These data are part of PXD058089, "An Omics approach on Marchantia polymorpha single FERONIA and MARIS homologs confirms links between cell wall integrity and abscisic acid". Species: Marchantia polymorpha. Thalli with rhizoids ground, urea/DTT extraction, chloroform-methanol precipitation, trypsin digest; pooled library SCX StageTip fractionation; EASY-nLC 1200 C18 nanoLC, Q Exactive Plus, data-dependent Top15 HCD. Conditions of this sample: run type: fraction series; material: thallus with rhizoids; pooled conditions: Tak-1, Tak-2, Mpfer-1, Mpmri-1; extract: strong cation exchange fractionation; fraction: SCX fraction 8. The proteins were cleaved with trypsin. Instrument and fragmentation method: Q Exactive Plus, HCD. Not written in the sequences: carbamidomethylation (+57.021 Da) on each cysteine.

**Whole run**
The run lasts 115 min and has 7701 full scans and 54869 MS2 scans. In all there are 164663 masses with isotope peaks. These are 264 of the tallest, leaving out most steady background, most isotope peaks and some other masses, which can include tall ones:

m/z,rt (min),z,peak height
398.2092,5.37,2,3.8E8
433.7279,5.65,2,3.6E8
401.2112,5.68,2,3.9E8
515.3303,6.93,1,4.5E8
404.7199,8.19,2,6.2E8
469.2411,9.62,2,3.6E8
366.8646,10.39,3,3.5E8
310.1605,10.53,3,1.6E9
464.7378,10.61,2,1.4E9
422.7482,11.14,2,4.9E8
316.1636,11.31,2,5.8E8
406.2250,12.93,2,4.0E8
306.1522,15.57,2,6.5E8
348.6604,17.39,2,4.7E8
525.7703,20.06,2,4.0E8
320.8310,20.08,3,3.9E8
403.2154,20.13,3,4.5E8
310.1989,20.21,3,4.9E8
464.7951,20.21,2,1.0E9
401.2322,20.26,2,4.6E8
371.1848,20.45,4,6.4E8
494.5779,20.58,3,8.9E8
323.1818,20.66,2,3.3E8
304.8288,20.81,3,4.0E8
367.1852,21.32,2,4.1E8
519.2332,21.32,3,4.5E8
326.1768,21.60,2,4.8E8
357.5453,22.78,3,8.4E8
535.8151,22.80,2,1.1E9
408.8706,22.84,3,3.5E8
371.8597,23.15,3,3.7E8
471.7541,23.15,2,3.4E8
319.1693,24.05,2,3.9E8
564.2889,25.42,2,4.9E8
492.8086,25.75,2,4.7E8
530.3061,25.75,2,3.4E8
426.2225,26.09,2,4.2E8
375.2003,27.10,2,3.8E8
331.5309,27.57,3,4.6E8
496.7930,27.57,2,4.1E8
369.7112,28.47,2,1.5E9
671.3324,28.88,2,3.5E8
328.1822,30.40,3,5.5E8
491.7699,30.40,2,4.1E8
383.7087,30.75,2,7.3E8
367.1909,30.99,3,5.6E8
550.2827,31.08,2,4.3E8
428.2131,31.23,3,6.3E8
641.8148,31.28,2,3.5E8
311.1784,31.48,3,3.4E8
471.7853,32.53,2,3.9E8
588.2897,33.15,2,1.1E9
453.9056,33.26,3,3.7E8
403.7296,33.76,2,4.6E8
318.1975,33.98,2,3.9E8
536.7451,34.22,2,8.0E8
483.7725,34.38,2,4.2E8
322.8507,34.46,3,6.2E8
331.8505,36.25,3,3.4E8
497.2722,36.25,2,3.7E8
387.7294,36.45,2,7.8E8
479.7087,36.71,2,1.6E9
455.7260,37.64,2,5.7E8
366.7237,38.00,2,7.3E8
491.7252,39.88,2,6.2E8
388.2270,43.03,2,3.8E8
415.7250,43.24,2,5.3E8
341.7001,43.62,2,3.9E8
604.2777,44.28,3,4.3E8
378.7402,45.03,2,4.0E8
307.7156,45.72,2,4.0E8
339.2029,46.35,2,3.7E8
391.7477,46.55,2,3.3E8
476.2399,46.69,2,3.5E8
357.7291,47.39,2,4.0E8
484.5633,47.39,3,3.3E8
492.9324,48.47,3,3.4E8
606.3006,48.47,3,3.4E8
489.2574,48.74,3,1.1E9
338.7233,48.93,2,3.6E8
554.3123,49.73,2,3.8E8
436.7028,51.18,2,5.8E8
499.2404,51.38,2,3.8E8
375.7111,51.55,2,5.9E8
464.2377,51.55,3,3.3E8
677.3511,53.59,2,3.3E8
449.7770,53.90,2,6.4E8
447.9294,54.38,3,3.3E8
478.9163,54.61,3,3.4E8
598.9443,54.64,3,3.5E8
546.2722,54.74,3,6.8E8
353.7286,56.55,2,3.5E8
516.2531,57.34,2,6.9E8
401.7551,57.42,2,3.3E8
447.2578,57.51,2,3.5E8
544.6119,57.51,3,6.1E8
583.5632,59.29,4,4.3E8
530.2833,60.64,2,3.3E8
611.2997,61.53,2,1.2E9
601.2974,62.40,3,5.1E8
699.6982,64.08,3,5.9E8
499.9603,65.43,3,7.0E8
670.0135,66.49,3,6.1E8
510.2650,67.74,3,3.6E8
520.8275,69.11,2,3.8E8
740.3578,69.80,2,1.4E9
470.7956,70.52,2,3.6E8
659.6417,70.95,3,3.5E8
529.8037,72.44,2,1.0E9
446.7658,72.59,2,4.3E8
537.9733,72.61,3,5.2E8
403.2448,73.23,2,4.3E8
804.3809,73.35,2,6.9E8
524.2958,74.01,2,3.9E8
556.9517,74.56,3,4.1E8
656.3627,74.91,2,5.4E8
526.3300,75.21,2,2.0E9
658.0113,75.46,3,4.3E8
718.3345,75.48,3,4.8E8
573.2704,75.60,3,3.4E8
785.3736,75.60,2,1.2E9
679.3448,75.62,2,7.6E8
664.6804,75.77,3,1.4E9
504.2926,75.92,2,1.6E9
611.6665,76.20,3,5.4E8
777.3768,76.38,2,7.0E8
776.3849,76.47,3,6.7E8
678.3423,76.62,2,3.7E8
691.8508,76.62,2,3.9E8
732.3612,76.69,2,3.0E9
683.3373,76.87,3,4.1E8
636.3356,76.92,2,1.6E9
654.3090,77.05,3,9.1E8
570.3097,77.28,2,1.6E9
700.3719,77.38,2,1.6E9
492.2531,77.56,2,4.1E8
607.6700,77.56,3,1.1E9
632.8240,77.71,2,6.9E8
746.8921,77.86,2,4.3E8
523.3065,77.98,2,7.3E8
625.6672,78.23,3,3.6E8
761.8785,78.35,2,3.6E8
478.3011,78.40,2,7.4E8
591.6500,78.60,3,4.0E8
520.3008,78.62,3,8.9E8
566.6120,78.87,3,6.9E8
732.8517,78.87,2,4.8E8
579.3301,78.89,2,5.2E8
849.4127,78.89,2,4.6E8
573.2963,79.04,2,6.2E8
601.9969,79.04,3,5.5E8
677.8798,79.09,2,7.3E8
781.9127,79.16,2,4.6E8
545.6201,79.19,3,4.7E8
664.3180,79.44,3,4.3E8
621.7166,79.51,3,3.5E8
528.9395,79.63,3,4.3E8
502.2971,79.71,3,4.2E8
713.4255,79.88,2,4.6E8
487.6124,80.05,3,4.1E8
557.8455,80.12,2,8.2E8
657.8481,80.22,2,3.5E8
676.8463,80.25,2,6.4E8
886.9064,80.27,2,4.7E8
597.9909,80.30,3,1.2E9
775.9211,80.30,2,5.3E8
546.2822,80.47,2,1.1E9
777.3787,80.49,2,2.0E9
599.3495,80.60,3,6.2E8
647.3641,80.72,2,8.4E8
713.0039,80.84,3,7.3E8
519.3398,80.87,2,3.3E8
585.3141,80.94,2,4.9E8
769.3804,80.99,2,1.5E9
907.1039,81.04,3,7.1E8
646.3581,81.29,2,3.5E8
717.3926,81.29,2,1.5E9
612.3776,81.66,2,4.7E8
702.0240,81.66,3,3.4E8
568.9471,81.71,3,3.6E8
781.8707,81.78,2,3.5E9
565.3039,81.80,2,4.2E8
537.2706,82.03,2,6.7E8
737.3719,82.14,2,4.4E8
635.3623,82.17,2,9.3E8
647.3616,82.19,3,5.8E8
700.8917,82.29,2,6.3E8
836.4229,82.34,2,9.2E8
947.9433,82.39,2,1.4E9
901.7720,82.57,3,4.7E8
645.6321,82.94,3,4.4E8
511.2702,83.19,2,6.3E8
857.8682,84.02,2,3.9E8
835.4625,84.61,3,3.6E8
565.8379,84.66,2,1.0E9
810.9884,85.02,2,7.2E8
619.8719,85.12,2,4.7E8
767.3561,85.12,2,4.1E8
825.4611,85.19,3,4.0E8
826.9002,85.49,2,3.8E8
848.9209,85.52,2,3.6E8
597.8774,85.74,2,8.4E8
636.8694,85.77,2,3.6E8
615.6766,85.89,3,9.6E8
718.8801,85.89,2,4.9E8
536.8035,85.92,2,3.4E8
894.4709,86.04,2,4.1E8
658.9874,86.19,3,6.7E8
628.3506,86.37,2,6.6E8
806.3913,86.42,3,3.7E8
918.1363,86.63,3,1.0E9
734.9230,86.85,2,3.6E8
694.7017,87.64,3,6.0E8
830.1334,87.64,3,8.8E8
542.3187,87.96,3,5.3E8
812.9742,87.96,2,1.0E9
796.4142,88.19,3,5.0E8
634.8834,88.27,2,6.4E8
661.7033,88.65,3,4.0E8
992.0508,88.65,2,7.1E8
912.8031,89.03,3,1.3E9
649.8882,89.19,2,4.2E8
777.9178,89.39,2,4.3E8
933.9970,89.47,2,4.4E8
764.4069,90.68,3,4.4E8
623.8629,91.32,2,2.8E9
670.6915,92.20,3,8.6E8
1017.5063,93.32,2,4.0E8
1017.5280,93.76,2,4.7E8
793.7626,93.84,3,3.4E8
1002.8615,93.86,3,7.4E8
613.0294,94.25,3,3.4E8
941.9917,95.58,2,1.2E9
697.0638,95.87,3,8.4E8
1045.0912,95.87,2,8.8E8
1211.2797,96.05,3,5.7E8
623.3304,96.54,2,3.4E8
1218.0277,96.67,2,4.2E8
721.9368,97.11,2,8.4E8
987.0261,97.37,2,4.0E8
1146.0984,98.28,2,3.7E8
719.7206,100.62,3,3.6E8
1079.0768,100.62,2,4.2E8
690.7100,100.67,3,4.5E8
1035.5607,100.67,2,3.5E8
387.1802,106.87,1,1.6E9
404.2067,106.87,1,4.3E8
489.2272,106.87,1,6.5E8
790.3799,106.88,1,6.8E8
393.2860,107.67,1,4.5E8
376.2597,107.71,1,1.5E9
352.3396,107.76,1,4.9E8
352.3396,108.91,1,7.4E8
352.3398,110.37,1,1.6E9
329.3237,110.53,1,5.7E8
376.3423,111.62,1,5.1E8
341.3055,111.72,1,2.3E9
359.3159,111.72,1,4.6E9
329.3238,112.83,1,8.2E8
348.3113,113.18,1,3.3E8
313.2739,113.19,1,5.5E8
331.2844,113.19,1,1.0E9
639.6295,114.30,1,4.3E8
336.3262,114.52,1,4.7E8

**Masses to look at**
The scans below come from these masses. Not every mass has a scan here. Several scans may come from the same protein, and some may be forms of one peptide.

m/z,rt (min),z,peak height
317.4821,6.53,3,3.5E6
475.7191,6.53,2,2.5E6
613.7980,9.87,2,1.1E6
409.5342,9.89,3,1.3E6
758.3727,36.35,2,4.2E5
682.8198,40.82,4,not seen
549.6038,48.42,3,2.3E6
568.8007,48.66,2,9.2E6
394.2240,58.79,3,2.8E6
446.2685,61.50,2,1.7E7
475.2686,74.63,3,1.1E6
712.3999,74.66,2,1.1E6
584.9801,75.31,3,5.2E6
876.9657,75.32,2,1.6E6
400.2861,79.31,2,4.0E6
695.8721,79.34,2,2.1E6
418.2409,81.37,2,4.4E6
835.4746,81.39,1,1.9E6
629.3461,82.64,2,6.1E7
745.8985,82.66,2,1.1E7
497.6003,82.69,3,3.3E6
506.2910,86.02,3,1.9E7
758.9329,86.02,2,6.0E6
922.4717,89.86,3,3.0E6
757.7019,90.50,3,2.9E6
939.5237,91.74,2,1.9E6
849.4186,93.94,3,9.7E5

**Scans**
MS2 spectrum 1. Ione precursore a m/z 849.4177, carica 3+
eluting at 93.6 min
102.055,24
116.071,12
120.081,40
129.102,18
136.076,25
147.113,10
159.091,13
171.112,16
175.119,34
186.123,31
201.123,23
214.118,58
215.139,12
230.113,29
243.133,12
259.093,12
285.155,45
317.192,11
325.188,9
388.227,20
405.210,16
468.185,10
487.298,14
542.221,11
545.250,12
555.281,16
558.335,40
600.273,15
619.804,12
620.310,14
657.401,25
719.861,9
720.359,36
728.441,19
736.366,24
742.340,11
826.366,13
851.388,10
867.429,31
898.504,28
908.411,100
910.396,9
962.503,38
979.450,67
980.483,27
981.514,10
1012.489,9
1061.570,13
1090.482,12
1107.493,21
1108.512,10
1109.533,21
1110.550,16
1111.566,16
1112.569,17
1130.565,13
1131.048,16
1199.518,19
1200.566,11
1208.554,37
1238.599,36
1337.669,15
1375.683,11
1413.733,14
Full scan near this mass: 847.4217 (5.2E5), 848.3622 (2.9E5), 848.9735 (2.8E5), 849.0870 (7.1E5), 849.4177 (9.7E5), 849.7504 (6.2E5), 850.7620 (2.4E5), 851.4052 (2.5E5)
Fragment ions: 102.055: immonium E; 120.081: immonium F; 171.112: internal-AV; 175.119: y1; 201.123: internal-IS; 215.139: internal-LT; 230.113: internal-TQ; 243.133: internal-LE; 259.093: internal-EE; 405.210: y3; 545.250: y10-H2O²⁺; 555.281: b10²⁺; 619.804: b11²⁺; 620.310: b11²⁺ 13C; 719.861: b13²⁺; 720.359: b7; 736.366: y6; 851.388: y7; 867.429: b8; 908.411: y8; 962.503: b9-H2O; 979.450: y9; 1090.482: y10-NH3; 1107.493: y10; 1208.554: y11; 1238.599: b11; 1337.669: b12
Possible identities:
  DPISHAVFLEEVTQAGDSMLTER via the M+1 peak, probability 99%
Source protein: Conserved oligomeric Golgi complex subunit 5 (AXG93_2145s1930, A0A176VZR9)

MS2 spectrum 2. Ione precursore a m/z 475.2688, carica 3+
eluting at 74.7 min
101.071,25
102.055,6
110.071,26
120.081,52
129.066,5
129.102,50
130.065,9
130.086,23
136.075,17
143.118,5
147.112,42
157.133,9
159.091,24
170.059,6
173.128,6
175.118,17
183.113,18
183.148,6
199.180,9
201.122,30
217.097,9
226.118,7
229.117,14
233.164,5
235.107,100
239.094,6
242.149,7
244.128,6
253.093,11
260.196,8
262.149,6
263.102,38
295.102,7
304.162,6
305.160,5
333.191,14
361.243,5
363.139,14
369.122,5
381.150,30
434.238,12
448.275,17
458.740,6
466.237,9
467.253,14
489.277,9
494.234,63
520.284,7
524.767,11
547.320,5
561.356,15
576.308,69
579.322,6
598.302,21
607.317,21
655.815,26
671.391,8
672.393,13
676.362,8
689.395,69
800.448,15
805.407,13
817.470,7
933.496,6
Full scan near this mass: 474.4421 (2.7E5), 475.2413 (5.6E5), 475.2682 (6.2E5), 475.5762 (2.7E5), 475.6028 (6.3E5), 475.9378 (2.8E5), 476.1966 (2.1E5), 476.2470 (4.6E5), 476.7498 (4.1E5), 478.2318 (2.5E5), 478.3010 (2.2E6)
Fragment ions: 101.071: immonium Q; 110.071: immonium H; 129.102: y1-H2O; 130.086: y1-NH3; 147.112: y1; 253.093: b2; 260.196: y2; 304.162: b5²⁺; 361.243: y3; 363.139: b3-H2O; 381.150: b3; 448.275: y4; 466.237: a4; 494.234: b4; 561.356: y5; 579.322: a5; 607.317: b5; 672.393: y6-NH3; 800.448: y7-NH3; 817.470: y7
Possible identities:
  HDQLLQQLSTLK, probability 99%
Source protein: Conserved oligomeric Golgi complex subunit 5 (AXG93_2145s1930, A0A176VZR9)

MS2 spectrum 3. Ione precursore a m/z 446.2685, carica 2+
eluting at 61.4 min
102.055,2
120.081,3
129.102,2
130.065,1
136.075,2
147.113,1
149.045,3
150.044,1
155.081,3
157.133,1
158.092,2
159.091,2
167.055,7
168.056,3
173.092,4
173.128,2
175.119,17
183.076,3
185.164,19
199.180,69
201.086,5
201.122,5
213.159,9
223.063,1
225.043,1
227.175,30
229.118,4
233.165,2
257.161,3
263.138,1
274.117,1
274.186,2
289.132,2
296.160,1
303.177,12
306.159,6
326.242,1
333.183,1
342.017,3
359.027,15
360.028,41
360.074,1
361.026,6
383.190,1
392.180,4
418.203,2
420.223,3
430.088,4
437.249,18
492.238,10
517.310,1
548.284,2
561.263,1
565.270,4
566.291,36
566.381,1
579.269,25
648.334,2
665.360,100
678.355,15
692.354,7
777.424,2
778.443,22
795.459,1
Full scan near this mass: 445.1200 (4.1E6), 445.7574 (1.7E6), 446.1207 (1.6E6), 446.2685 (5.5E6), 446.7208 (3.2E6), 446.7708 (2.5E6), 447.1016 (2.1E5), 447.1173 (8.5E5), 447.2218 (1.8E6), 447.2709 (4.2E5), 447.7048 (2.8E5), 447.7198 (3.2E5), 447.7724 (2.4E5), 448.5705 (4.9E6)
Fragment ions: 102.055: immonium E; 136.075: immonium Y; 158.092: y1-NH3; 175.119: y1; 185.164: internal-LV-CO; 199.180: a2; 201.122: internal-VE-CO; 213.159: internal-LV; 227.175: b2; 229.118: internal-VE; 257.161: y2-NH3; 263.138: internal-YV; 274.186: y2; 326.242: b3; 333.183: y5²⁺; 392.180: internal-VEY; 420.223: y3-NH3; 437.249: y3; 548.284: y4-H2O; 566.291: y4; 648.334: y5-NH3; 665.360: y5; 778.443: y6
Possible identities:
  LLVEYVR, probability 90%
  ILVEYVR, probability 5%
I/L variants: identical fragment masses.
Source protein: Uncharacterized protein (Mp_5g17940, A0AAF6BJI3)

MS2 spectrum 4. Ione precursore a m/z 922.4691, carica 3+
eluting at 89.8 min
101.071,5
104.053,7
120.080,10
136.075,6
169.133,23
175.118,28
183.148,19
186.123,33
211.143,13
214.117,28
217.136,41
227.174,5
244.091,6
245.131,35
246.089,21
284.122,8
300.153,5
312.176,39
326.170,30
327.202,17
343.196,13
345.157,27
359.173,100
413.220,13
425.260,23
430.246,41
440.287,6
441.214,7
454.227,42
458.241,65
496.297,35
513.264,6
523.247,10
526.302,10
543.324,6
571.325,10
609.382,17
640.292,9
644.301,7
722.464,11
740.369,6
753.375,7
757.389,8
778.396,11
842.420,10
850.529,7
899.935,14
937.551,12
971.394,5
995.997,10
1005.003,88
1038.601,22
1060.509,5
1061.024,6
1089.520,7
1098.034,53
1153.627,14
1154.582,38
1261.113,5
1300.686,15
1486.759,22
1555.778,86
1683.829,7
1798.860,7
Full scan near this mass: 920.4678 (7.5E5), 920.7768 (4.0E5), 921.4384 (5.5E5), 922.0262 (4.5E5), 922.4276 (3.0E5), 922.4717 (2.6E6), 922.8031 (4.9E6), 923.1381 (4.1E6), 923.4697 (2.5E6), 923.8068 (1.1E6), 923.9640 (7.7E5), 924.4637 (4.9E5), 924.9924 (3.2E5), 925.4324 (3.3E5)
Fragment ions: 101.071: immonium Q; 120.080: immonium F; 175.118: y1; 312.176: y2; 425.260: y3; 496.297: y4
Possible identities:
  ATPVLQRSASSFHRGPSNSGSGSALHR via the M+1 peak, probability 50%
  ATPVLQRSASSFHRGPSN[Deamidated]SGSGSALHR, probability 5%
Deamidation and a 13C precursor both add about 1 Da.
Source protein: Conserved oligomeric Golgi complex subunit 5 (AXG93_2145s1930, A0A176VZR9), if the peptide is right

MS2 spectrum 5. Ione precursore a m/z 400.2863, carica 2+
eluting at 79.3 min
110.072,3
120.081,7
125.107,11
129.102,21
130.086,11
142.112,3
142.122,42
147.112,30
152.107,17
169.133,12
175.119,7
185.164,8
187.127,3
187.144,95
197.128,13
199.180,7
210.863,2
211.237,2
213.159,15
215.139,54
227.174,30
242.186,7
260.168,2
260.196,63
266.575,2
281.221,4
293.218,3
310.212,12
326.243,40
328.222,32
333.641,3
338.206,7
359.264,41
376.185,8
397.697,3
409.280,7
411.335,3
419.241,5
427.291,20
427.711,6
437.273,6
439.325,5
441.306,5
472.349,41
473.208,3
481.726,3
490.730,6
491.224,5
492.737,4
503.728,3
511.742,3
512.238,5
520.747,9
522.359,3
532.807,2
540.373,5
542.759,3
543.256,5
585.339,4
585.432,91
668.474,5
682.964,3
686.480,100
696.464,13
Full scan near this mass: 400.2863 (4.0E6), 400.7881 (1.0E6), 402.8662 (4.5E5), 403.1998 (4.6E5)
Fragment ions: 129.102: y1-H2O; 130.086: y1-NH3; 147.112: y1; 185.164: internal-LV-CO; 187.144: a2; 197.128: b2-H2O; 199.180: internal-LL-CO; 213.159: internal-LV; 215.139: b2; 227.174: internal-LL; 242.186: y2-H2O; 260.196: y2; 293.218: y5²⁺; 310.212: b3-H2O; 326.243: internal-LLV; 328.222: b3; 359.264: y3; 427.291: internal-TLLV; 439.325: internal-LLVL; 441.306: b4; 472.349: y4; 522.359: b5-H2O; 540.373: b5; 585.432: y5; 668.474: y6-H2O; 686.480: y6
Possible identities:
  LTLLVLK, probability 99%
Source protein: Conserved oligomeric Golgi complex subunit 5 (AXG93_2145s1930, A0A176VZR9)

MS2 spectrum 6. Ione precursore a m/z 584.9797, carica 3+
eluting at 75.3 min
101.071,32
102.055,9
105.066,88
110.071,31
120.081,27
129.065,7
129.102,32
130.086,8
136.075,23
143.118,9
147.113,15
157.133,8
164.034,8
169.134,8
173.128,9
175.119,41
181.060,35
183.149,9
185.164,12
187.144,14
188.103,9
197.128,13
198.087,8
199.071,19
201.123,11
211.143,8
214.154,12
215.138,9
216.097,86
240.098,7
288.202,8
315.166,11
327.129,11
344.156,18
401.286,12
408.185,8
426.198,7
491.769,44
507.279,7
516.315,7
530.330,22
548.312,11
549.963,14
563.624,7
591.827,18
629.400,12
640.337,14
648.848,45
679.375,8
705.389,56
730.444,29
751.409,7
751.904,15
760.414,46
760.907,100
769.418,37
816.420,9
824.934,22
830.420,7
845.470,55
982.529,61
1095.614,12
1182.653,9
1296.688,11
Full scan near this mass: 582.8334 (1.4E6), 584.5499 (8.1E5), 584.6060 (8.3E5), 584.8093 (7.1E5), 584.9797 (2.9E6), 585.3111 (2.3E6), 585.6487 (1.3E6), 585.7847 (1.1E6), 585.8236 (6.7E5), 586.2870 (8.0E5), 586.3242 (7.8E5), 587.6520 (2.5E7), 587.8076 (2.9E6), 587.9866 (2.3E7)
Fragment ions: 101.071: immonium Q; 102.055: immonium E; 110.071: immonium H; 173.128: internal-SL-CO; 175.119: y1; 188.103: a2; 198.087: b2-H2O; 199.071: b2-NH3; 201.123: internal-SL; 216.097: b2; 288.202: y2; 315.166: internal-LNS; 327.129: b3-NH3; 344.156: b3; 401.286: y3; 491.769: y8²⁺; 530.330: y4; 548.312: y9²⁺; 591.827: y10²⁺; 629.400: y5; 640.337: y11-NH3²⁺; 648.848: y11²⁺; 705.389: y12²⁺; 730.444: y6; 760.414: y13-H2O²⁺; 760.907: y13-NH3²⁺; 769.418: y13²⁺; 824.934: y14-NH3²⁺; 845.470: y7; 982.529: y8; 1095.614: y9; 1182.653: y10; 1296.688: y11
Possible identities:
  SQQLNSLHDTVELLR, probability 99%
Source protein: Conserved oligomeric Golgi complex subunit 5 (AXG93_2145s1930, A0A176VZR9)

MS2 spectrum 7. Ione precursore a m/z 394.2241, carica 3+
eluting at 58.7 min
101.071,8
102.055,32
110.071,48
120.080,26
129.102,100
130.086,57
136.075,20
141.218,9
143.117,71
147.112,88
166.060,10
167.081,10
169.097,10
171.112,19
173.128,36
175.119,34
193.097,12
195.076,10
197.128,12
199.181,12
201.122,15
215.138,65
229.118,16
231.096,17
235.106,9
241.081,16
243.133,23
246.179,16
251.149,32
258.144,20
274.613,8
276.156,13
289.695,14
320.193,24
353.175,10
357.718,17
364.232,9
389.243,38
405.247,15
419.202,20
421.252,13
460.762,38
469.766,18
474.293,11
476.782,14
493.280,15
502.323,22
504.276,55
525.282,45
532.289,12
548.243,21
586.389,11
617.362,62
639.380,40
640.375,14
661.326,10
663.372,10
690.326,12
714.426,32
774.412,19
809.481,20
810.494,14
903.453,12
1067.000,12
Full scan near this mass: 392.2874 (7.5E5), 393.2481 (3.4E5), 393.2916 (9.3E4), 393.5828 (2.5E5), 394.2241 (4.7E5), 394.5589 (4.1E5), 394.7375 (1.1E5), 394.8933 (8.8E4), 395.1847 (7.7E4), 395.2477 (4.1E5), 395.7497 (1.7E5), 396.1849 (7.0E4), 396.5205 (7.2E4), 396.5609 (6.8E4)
Fragment ions: 102.055: immonium E; 110.071: immonium H; 129.102: y1-H2O; 130.086: y1-NH3; 147.112: y1; 215.138: a2; 243.133: b2; 258.144: y2-H2O; 276.156: y2; 320.193: y5²⁺; 364.232: internal-IHL; 389.243: y3; 405.247: y7²⁺; 421.252: internal-GIHL; 460.762: y8-H2O²⁺; 469.766: y8²⁺; 502.323: y4; 525.282: y9-H2O²⁺; 639.380: y5; 661.326: b6-H2O; 774.412: b7-H2O; 809.481: y7
Possible identities:
  LEEGIHLLEK, probability 99%
Source protein: Conserved oligomeric Golgi complex subunit 5 (AXG93_2145s1930, A0A176VZR9)

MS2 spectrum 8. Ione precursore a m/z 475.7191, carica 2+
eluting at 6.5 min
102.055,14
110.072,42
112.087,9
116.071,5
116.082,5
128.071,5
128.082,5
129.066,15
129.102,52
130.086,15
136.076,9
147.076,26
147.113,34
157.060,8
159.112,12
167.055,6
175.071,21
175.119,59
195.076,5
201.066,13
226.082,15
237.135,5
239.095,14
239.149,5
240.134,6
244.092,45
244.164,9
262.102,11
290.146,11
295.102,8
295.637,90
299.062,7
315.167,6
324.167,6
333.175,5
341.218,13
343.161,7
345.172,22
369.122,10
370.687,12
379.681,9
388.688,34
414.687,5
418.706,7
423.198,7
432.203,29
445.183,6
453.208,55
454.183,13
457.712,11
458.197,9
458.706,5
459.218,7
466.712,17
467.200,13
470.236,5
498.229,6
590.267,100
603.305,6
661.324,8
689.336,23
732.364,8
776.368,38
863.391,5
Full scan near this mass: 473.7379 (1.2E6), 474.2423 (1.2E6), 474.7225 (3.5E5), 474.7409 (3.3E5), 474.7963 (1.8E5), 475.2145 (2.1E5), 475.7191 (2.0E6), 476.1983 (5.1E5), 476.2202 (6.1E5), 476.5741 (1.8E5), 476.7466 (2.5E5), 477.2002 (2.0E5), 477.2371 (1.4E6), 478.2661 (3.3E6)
Fragment ions: 110.072: immonium H; 112.087: immonium R-NH3; 136.076: immonium Y; 147.076: a2; 157.060: b2-H2O; 175.071: b2; 175.119: y1; 237.135: internal-VH; 244.092: b3-H2O; 262.102: b3; 290.146: y2; 295.637: y4²⁺; 324.167: internal-SVH; 343.161: b4-H2O; 345.172: y5²⁺; 379.681: y6-H2O²⁺; 388.688: y6²⁺; 423.198: y7-H2O²⁺; 432.203: y7²⁺; 453.208: y3; 466.712: p-H2O²⁺; 470.236: a5; 498.229: b5; 590.267: y4; 689.336: y5; 776.368: y6; 863.391: y7
Possible identities:
  SSSVHYDR, probability 99%
Source protein: Conserved oligomeric Golgi complex subunit 5 (AXG93_2145s1930, A0A176VZR9)

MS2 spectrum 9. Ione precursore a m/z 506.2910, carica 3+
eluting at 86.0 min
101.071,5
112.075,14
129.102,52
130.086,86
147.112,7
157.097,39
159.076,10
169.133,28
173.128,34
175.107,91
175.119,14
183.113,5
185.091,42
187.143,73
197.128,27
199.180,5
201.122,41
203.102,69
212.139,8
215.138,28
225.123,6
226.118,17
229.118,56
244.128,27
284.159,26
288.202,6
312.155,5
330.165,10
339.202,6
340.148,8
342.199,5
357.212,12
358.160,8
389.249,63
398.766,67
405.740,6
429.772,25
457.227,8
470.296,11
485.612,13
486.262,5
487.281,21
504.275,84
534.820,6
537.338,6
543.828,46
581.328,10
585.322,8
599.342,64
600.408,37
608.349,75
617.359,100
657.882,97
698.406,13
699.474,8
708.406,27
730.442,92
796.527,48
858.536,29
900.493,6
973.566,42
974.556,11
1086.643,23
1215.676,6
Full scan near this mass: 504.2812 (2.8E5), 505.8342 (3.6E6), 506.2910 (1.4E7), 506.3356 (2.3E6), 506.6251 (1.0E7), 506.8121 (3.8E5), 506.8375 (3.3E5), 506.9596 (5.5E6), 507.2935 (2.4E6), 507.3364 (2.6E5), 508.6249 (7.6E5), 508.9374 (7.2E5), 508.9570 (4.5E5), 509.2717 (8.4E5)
Fragment ions: 173.128: internal-TV-CO; 175.107: a2; 175.119: y1; 183.113: internal-TV-H2O; 185.091: b2-H2O; 187.143: internal-TL-CO; 197.128: internal-TL-H2O; 201.122: internal-TV; 203.102: b2; 215.138: internal-TL; 229.118: internal-VE; 244.128: y4-NH3²⁺; 284.159: b3-H2O; 288.202: y2; 312.155: internal-TVE-H2O; 330.165: internal-TVE; 340.148: internal-ELD-H2O; 342.199: internal-VEL; 357.212: y6-NH3²⁺; 358.160: internal-ELD; 389.249: y3; 429.772: y7²⁺; 457.227: internal-VELD; 470.296: internal-LDKL; 486.262: y4-H2O; 487.281: y8²⁺; 504.275: y4; 534.820: y9-H2O²⁺; 543.828: y9²⁺; 608.349: y10²⁺; 617.359: y5; 657.882: y11²⁺; 708.406: y12²⁺; 730.442: y6; 858.536: y7; 900.493: b8; 973.566: y8; 1086.643: y9
Possible identities:
  TTVELDKLIDTLR, probability 99%
Source protein: Uncharacterized protein (Mp_5g17940, A0AAF6BJI3)

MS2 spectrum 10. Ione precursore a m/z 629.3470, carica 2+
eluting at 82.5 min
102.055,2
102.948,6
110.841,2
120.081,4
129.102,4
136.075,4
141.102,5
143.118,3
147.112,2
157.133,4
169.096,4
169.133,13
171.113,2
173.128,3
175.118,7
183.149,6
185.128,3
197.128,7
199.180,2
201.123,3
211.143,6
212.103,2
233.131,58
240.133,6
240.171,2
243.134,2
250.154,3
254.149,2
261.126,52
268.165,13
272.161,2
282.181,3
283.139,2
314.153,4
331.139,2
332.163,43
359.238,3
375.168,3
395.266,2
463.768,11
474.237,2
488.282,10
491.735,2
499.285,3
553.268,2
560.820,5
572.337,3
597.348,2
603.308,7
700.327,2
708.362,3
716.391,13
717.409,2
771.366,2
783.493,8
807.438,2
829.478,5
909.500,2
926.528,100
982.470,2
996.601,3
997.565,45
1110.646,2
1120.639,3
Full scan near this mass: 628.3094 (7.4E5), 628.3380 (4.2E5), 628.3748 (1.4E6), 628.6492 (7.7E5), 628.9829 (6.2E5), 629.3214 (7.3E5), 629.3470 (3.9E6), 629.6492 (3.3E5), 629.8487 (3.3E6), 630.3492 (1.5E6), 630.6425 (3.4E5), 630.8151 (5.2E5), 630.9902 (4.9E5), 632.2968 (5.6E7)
Fragment ions: 102.055: immonium E; 141.102: internal-AP-CO; 157.133: internal-IA-CO; 169.096: internal-AP; 175.118: y1; 183.149: internal-PI-CO; 185.128: internal-IA; 197.128: b2-CH4SO; 211.143: internal-PI; 233.131: a2; 243.134: internal-EL; 261.126: b2; 268.165: b3-CH4SO; 282.181: internal-IAP; 314.153: b3-H2O; 332.163: b3; 359.238: y3; 395.266: internal-IAPI; 463.768: y8²⁺; 488.282: y4; 499.285: y9²⁺; 597.348: p-CH4SO²⁺; 603.308: y5; 716.391: y6; 829.478: y7; 909.500: y8-NH3; 926.528: y8; 997.565: y9; 1110.646: y10
Possible identities:
  M[Oxidation]IAPIIDELAR, probability 99%
Source protein: Thioredoxin domain-containing protein (AXG93_2772s1110, A0A176WI37)

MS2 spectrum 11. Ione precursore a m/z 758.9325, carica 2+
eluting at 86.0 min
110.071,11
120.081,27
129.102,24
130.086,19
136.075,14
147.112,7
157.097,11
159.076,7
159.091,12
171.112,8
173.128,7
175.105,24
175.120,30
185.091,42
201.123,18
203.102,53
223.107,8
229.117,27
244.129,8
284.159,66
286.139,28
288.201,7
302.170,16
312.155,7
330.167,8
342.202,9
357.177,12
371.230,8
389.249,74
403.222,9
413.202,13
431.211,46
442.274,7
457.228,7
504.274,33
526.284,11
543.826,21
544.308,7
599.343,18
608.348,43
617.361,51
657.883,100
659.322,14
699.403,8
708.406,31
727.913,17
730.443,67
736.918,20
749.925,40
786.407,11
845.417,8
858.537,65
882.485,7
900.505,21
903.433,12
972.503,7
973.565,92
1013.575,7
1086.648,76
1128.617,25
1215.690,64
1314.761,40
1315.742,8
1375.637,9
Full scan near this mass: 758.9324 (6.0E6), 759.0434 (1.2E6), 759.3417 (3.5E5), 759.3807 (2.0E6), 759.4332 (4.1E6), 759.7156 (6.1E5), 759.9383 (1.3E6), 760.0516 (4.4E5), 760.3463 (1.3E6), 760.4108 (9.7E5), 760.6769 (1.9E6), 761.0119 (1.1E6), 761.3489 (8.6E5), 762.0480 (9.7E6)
The same neutral mass as scan 9, in a different charge state and at about the same time. Recurring here: that scan's y6, y7, y8, y9, y9²⁺, y10²⁺, y11²⁺ and y12²⁺.
Fragment ions: 173.128: internal-TV-CO; 175.105: a2; 175.120: y1; 185.091: b2-H2O; 201.123: internal-TV; 203.102: b2; 229.117: internal-VE; 244.129: internal-DK; 284.159: b3-H2O; 288.201: y2; 302.170: b3; 312.155: internal-TVE-H2O; 330.167: internal-TVE; 342.202: internal-VEL; 389.249: y3; 413.202: b4-H2O; 431.211: b4; 457.228: internal-VELD; 504.274: y4; 526.284: b5-H2O; 543.826: y9²⁺; 599.343: y5-H2O; 608.348: y10²⁺; 617.361: y5; 657.883: y11²⁺; 659.322: b6; 699.403: y12-H2O²⁺; 708.406: y12²⁺; 730.443: y6; 749.925: p-H2O²⁺; 858.537: y7; 882.485: b8-H2O; 900.505: b8; 973.565: y8; 1013.575: b9; 1086.648: y9; 1128.617: b10; 1215.690: y10; 1314.761: y11
Possible identities:
  TTVELDKLIDTLR, probability 99%
Source protein: Uncharacterized protein (Mp_5g17940, A0AAF6BJI3)

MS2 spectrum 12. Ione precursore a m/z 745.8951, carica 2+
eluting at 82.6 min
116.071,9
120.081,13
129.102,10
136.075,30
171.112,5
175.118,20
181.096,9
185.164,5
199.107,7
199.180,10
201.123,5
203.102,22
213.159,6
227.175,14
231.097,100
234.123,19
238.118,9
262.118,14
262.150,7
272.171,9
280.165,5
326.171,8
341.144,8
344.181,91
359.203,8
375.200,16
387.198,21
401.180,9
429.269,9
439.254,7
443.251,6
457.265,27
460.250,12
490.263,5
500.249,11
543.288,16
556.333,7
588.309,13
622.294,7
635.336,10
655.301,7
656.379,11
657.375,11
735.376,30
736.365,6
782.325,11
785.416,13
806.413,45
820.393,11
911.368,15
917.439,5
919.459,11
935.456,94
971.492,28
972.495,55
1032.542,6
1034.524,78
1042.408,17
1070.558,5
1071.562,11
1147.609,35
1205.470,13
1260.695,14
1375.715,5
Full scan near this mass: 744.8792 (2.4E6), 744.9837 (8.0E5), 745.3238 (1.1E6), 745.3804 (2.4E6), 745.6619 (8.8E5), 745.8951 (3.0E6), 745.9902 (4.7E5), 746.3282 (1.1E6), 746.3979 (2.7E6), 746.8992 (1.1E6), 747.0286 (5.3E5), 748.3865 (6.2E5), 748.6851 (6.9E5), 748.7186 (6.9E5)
Fragment ions: 116.071: y1; 120.081: immonium F; 185.164: internal-LV-CO; 199.180: internal-LL-CO; 203.102: a2; 213.159: internal-LV; 227.175: internal-LL; 231.097: b2; 272.171: y2; 326.171: b3-H2O; 344.181: b3; 359.203: y3; 429.269: a4; 439.254: b4-H2O; 457.265: b4; 460.250: y4; 556.333: b5; 588.309: y5; 735.376: y6; 806.413: y7; 917.439: y8-H2O; 935.456: y8; 1034.524: y9; 1147.609: y10; 1260.695: y11; 1375.715: b12
Possible identities:
  TELLVEAFQTSRP, probability 99%
Source protein: Uncharacterized protein (Mp_5g17940, A0AAF6BJI3)

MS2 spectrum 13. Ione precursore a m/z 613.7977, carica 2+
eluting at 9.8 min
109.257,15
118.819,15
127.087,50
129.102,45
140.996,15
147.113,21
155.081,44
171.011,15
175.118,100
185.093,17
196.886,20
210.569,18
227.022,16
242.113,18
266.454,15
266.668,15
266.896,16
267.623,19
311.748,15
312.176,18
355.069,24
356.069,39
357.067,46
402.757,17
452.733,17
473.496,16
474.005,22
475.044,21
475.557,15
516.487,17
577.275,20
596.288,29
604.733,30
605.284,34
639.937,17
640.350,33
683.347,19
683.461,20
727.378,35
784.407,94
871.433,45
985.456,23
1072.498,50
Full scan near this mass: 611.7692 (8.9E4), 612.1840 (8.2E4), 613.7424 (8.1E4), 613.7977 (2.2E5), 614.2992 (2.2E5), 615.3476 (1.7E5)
Fragment ions: 127.087: a2; 155.081: b2; 175.118: y1; 185.093: internal-PS; 242.113: b3; 312.176: y2; 605.284: p-NH3²⁺; 640.350: y6; 727.378: y7; 784.407: y8; 871.433: y9; 1072.498: y11
Possible identities:
  GPSNSGSGSALHR, probability 99%
Source protein: Conserved oligomeric Golgi complex subunit 5 (AXG93_2145s1930, A0A176VZR9)

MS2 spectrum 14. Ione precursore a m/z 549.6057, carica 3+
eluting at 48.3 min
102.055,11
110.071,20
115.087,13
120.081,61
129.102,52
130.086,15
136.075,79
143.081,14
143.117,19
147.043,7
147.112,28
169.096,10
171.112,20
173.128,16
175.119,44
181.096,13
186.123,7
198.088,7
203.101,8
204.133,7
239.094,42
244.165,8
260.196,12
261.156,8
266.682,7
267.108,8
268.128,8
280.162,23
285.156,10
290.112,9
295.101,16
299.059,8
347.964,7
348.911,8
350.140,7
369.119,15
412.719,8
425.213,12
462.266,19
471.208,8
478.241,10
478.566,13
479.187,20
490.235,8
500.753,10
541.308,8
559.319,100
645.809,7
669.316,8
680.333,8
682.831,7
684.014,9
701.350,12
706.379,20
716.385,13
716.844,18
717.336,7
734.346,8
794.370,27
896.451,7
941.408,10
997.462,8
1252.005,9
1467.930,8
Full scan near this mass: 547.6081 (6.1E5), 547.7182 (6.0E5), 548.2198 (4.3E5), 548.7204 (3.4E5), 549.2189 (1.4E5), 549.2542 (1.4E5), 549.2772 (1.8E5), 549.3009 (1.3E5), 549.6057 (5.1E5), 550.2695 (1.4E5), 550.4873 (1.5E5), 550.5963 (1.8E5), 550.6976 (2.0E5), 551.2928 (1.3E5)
Fragment ions: 102.055: immonium E; 110.071: immonium H; 120.081: immonium F; 173.128: a2; 175.119: y1; 280.162: y5²⁺; 462.266: y4; 471.208: b8²⁺; 541.308: y5-H2O; 559.319: y5; 680.333: b6; 706.379: y6; 794.370: b7; 941.408: b8
Possible identities:
  LSEHVNNM[Oxidation]FPSTVR, probability 75%
Source protein: Conserved oligomeric Golgi complex subunit 5 (AXG93_2145s1930, A0A176VZR9), if the peptide is right

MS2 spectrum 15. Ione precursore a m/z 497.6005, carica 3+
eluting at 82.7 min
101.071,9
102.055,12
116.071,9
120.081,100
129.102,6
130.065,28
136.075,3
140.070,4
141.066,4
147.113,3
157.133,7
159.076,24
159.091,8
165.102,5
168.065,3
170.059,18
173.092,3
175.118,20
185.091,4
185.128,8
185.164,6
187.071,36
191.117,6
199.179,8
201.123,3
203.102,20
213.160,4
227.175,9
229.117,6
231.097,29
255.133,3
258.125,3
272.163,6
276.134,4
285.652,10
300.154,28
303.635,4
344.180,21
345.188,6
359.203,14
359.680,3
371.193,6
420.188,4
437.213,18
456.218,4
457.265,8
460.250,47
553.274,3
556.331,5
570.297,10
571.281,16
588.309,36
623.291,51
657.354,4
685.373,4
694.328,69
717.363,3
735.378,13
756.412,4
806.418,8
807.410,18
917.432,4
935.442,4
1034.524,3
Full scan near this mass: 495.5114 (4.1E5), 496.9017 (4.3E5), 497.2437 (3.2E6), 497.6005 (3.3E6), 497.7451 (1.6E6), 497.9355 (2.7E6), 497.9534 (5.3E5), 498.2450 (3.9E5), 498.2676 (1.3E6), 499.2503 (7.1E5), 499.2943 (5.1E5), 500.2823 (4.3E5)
Same neutral mass as scan 12, at another charge and at about the same time. Recurring here: scan 12's b5, y1, y3, y4, y5, y6, y7 and y9.
Fragment ions: 101.071: immonium Q; 102.055: immonium E; 116.071: y1; 120.081: immonium F; 185.164: internal-LV-CO; 199.179: internal-LL-CO; 201.123: internal-VE-CO; 203.102: a2; 213.160: internal-LV; 227.175: internal-LL; 229.117: internal-VE; 231.097: b2; 276.134: internal-FQ; 285.652: y5-H2O²⁺; 344.180: b3; 345.188: internal-TSR; 359.203: y3; 359.680: y6-NH3²⁺; 457.265: b4; 460.250: y4; 556.331: b5; 570.297: y5-H2O; 571.281: y5-NH3; 588.309: y5; 685.373: b6; 717.363: y6-H2O; 735.378: y6; 756.412: b7; 806.418: y7; 1034.524: y9
Possible identities:
  TELLVEAFQTSRP, probability 99%
Source protein: Uncharacterized protein (Mp_5g17940, A0AAF6BJI3)
Further peaks fit a co-eluting peptide: DALAWFDR [z=2] - 175.118: y1; 187.071: b2; 300.154: b3; 371.193: b4; 437.213: y3; 623.291: y4; 694.328: y5; 807.410: y6

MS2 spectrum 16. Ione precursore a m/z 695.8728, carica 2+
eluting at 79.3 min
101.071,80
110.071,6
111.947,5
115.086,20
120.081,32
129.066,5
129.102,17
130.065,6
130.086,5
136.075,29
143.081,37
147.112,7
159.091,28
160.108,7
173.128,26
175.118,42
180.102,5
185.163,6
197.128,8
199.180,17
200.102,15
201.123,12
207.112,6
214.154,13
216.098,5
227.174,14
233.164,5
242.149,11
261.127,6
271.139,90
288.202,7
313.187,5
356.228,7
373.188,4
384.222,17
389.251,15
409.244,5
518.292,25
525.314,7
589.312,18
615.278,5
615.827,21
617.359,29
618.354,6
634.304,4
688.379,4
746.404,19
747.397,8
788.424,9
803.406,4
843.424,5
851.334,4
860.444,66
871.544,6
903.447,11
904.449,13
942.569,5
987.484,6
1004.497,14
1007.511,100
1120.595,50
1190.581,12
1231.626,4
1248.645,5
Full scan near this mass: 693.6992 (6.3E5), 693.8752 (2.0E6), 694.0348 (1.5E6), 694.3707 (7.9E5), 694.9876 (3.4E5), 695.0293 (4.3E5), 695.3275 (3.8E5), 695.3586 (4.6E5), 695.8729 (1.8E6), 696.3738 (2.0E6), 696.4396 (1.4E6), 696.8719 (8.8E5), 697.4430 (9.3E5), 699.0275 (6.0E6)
Fragment ions: 101.071: immonium Q; 115.086: a2; 120.081: immonium F; 143.081: b2; 175.118: y1; 200.102: internal-AQ; 214.154: internal-QL-CO; 242.149: internal-QL; 271.139: b3; 288.202: y2; 313.187: internal-AQL; 356.228: a4; 384.222: b4; 389.251: y3; 518.292: y4; 615.827: y10-H2O²⁺; 617.359: y5; 746.404: y6; 843.424: y7-NH3; 860.444: y7; 1007.511: y8; 1120.595: y9; 1231.626: y10-NH3; 1248.645: y10
Possible identities:
  AAQLFNEVETLR, probability 99%
Source protein: Conserved oligomeric Golgi complex subunit 5 (AXG93_2145s1930, A0A176VZR9)

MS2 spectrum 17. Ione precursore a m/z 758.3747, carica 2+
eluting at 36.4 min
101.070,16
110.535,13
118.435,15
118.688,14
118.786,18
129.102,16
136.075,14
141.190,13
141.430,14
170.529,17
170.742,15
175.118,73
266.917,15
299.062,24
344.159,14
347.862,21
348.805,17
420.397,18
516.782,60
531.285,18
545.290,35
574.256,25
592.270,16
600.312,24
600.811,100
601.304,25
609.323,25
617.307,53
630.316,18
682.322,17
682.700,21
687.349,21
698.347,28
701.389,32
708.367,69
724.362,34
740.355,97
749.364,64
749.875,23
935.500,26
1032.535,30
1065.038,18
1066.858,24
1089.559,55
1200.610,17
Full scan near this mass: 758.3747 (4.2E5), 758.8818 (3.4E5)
Fragment ions: no ion series assigned
Possible identities: no peptide assigned

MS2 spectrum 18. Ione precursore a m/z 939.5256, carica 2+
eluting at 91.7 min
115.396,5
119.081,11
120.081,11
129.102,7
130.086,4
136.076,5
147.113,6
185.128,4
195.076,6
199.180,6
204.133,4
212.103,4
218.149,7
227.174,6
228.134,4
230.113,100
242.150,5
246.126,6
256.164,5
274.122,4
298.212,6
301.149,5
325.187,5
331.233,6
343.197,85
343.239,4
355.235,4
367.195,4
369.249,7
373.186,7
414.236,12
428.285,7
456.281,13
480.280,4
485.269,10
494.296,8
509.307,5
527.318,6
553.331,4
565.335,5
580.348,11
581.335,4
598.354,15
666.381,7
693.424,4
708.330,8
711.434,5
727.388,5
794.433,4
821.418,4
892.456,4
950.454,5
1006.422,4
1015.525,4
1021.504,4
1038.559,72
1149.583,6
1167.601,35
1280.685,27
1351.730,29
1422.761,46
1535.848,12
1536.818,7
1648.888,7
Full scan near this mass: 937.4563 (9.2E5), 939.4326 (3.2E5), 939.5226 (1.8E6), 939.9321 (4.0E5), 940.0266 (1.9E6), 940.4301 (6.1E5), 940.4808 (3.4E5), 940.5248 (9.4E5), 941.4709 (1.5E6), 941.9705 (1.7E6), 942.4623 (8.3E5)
Fragment ions: 120.081: immonium F; 129.102: y1-H2O; 130.086: y1-NH3; 136.076: immonium Y; 147.113: y1; 185.128: internal-IA; 199.180: internal-LI-CO; 212.103: b2-H2O; 218.149: y2; 227.174: internal-LI; 230.113: b2; 242.150: internal-QL; 256.164: internal-IAA; 298.212: internal-LIA; 301.149: internal-QTA; 325.187: b3-H2O; 331.233: y3; 343.197: b3; 355.235: internal-QLI; 369.249: internal-LIAA; 373.186: internal-PFQ; 428.285: a4; 456.281: b4; 494.296: y4; 509.307: b5-H2O; 527.318: b5; 565.335: y5; 580.348: b6-H2O; 598.354: b6; 666.381: y6; 693.424: b7-H2O; 708.330: internal-PFQTAY; 711.434: b7; 794.433: y7; 1038.559: y9; 1149.583: y10-H2O; 1167.601: y10; 1280.685: y11; 1351.730: y12; 1422.761: y13; 1535.848: y14
Possible identities:
  TQLIAALEPFQTAYLAK, probability 99%
Source protein: Conserved oligomeric Golgi complex subunit 5 (AXG93_2145s1930, A0A176VZR9)

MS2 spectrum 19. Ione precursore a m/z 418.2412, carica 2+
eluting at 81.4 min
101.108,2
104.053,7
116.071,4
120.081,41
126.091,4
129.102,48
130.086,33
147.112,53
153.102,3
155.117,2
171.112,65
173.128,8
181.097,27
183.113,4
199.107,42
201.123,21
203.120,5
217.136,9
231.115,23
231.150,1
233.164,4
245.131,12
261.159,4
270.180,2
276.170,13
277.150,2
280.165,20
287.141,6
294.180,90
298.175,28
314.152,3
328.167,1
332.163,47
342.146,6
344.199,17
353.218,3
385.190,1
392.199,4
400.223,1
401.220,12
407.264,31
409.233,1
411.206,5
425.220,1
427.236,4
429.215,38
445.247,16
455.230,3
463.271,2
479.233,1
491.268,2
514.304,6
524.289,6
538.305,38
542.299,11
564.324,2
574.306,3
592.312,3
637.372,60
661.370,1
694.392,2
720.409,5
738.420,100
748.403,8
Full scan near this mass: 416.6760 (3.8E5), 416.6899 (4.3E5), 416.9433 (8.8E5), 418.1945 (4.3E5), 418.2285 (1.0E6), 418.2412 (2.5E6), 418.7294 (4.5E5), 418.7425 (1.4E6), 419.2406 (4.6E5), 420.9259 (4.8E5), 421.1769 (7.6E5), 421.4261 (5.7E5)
Fragment ions: 101.108: immonium K; 104.053: immonium M; 120.081: immonium F; 129.102: y1-H2O; 130.086: y1-NH3; 147.112: y1; 171.112: a2; 173.128: internal-TV-CO; 181.097: b2-H2O; 183.113: internal-TV-H2O; 199.107: b2; 201.123: internal-TV; 203.120: internal-VM-CO; 217.136: internal-MI-CO; 231.115: internal-VM; 233.164: internal-IF-CO; 245.131: internal-MI; 261.159: internal-IF; 270.180: a3; 276.170: y2-H2O; 280.165: b3-H2O; 294.180: y2; 298.175: b3; 314.152: internal-TVM-H2O; 332.163: internal-TVM; 344.199: internal-VMI; 392.199: internal-MIF; 401.220: a4; 407.264: y3; 409.233: p-H2O²⁺; 411.206: b4-H2O; 429.215: b4; 445.247: internal-TVMI; 491.268: internal-VMIF; 514.304: a5; 524.289: b5-H2O; 538.305: y4; 542.299: b5; 637.372: y5; 720.409: y6-H2O; 738.420: y6
Possible identities:
  PTVMIFK, probability 99%
Source protein: Thioredoxin domain-containing protein (AXG93_2772s1110, A0A176WI37)

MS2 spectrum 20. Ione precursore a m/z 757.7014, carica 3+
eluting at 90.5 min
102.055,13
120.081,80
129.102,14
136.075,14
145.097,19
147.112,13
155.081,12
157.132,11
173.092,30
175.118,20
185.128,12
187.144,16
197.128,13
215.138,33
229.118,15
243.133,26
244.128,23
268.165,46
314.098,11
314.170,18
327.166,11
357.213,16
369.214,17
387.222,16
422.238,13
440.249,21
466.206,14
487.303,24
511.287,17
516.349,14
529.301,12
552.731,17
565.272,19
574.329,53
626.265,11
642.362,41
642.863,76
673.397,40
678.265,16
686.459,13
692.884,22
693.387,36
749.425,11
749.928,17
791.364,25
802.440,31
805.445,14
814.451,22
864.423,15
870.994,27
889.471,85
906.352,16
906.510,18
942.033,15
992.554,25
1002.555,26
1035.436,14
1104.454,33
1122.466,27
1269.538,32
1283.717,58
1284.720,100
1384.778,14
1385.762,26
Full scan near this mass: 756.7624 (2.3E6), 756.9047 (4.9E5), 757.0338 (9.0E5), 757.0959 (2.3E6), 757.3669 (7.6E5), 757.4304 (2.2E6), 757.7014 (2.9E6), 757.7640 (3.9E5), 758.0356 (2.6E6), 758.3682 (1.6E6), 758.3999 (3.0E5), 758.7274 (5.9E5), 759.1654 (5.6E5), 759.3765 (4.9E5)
Fragment ions: 102.055: immonium E; 120.081: immonium F; 136.075: immonium Y; 175.118: y1; 552.731: b10-H2O²⁺; 574.329: y5; 626.265: b11-H2O²⁺; 673.397: y6; 791.364: b7; 802.440: y7; 889.471: y8; 1002.555: y9; 1035.436: b9; 1104.454: b10-H2O; 1122.466: b10; 1269.538: b11
Possible identities:
  REDGGYLDESFLSEVSAQLR, probability 99%
Source protein: Uncharacterized protein (Mp_5g17940, A0AAF6BJI3)

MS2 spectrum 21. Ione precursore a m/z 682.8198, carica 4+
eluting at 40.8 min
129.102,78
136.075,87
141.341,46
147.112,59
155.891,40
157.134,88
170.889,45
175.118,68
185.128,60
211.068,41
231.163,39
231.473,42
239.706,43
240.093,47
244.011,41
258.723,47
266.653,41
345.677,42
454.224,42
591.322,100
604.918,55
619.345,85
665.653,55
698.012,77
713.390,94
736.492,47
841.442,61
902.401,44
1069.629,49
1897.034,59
Fragment ions: no ion series assigned
Possible identities: none found

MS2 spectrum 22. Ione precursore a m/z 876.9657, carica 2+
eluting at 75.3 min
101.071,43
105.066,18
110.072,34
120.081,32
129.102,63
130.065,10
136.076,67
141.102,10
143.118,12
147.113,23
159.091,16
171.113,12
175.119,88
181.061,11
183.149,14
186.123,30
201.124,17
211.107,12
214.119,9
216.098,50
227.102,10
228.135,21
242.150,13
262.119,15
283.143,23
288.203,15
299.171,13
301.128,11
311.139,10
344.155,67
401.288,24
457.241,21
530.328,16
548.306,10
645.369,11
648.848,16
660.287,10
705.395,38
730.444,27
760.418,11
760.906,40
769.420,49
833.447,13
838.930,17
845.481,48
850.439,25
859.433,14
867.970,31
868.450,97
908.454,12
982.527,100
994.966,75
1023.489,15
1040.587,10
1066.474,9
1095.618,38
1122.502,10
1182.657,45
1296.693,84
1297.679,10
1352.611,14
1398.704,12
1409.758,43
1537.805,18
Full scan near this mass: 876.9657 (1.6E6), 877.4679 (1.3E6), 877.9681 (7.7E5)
The same neutral mass as scan 6, at another charge and at about the same time. Recurring here: scan 6's y8, y9, y9²⁺, y10, y11, y11²⁺, y12²⁺ and y13²⁺.
Fragment ions: 101.071: immonium Q; 110.072: immonium H; 175.119: y1; 201.124: internal-SL; 216.098: b2; 228.135: internal-LN; 242.150: internal-QL; 288.203: y2; 344.155: b3; 401.288: y3; 457.241: b4; 530.328: y4; 548.306: y9²⁺; 648.848: y11²⁺; 705.395: y12²⁺; 730.444: y6; 760.418: y13-H2O²⁺; 760.906: y13-NH3²⁺; 769.420: y13²⁺; 833.447: y14²⁺; 845.481: y7; 867.970: p-H2O²⁺; 868.450: p-NH3²⁺; 908.454: b8; 982.527: y8; 1023.489: b9; 1095.618: y9; 1182.657: y10; 1296.693: y11; 1409.758: y12; 1537.805: y13
Possible identities:
  SQQLNSLHDTVELLR, probability 99%
Source protein: Conserved oligomeric Golgi complex subunit 5 (AXG93_2145s1930, A0A176VZR9)

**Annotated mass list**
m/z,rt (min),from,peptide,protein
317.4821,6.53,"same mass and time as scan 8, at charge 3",SSSVHYDR,Conserved oligomeric Golgi complex subunit 5 (A0A176VZR9)
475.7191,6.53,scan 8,SSSVHYDR,Conserved oligomeric Golgi complex subunit 5 (A0A176VZR9)
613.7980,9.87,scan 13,GPSNSGSGSALHR,Conserved oligomeric Golgi complex subunit 5 (A0A176VZR9)
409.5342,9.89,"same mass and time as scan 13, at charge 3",GPSNSGSGSALHR,Conserved oligomeric Golgi complex subunit 5 (A0A176VZR9)
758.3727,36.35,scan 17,no label,-
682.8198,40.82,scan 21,no label,-
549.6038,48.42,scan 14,LSEHVNNM[Oxidation]FPSTVR (uncertain),"Conserved oligomeric Golgi complex subunit 5 (A0A176VZR9), if the peptide is right"
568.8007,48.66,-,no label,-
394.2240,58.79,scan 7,LEEGIHLLEK,Conserved oligomeric Golgi complex subunit 5 (A0A176VZR9)
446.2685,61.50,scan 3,LLVEYVR,Uncharacterized protein (A0AAF6BJI3)
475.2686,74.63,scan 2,HDQLLQQLSTLK,Conserved oligomeric Golgi complex subunit 5 (A0A176VZR9)
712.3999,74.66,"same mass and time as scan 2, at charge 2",HDQLLQQLSTLK,Conserved oligomeric Golgi complex subunit 5 (A0A176VZR9)
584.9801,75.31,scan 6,SQQLNSLHDTVELLR,Conserved oligomeric Golgi complex subunit 5 (A0A176VZR9)
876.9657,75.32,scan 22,SQQLNSLHDTVELLR,Conserved oligomeric Golgi complex subunit 5 (A0A176VZR9)
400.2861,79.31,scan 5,LTLLVLK,Conserved oligomeric Golgi complex subunit 5 (A0A176VZR9)
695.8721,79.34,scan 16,AAQLFNEVETLR,Conserved oligomeric Golgi complex subunit 5 (A0A176VZR9)
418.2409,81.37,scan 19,PTVMIFK,Thioredoxin domain-containing protein (A0A176WI37)
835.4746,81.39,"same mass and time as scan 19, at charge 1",PTVMIFK,Thioredoxin domain-containing protein (A0A176WI37)
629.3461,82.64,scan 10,M[Oxidation]IAPIIDELAR,Thioredoxin domain-containing protein (A0A176WI37)
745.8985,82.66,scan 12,TELLVEAFQTSRP,Uncharacterized protein (A0AAF6BJI3)
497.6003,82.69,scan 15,TELLVEAFQTSRP,Uncharacterized protein (A0AAF6BJI3)
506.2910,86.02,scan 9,TTVELDKLIDTLR,Uncharacterized protein (A0AAF6BJI3)
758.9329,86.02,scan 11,TTVELDKLIDTLR,Uncharacterized protein (A0AAF6BJI3)
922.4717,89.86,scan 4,ATPVLQRSASSFHRGPSNSGSGSALHR via the M+1 peak (only a guess),"Conserved oligomeric Golgi complex subunit 5 (A0A176VZR9), if the peptide is right"
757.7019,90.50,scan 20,REDGGYLDESFLSEVSAQLR,Uncharacterized protein (A0AAF6BJI3)
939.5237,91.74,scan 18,TQLIAALEPFQTAYLAK,Conserved oligomeric Golgi complex subunit 5 (A0A176VZR9)
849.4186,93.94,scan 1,DPISHAVFLEEVTQAGDSMLTER via the M+1 peak,Conserved oligomeric Golgi complex subunit 5 (A0A176VZR9)

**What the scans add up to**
- Scans 1, 2, 5, 6, 7, 8, 13, 16, 18 and 22: 9 peptides of Conserved oligomeric Golgi complex subunit 5 (AXG93_2145s1930, A0A176VZR9). These scans cover residues 16-28, 34-41, 106-115, 125-136, 174-188, 216-227, 373-395, 459-475 and 522-528 of its 958 residues. Scans 4 and 14 may belong here too.
- Scans 3, 9, 11, 12, 15 and 20: 4 peptides of Uncharacterized protein (Mp_5g17940, A0AAF6BJI3). These scans cover residues 142-154, 260-279, 380-386 and 392-404 of its 404 residues.
- Scans 10 and 19: 2 peptides of Thioredoxin domain-containing protein (AXG93_2772s1110, A0A176WI37). These scans cover residues 324-334 and 363-369 of its 396 residues.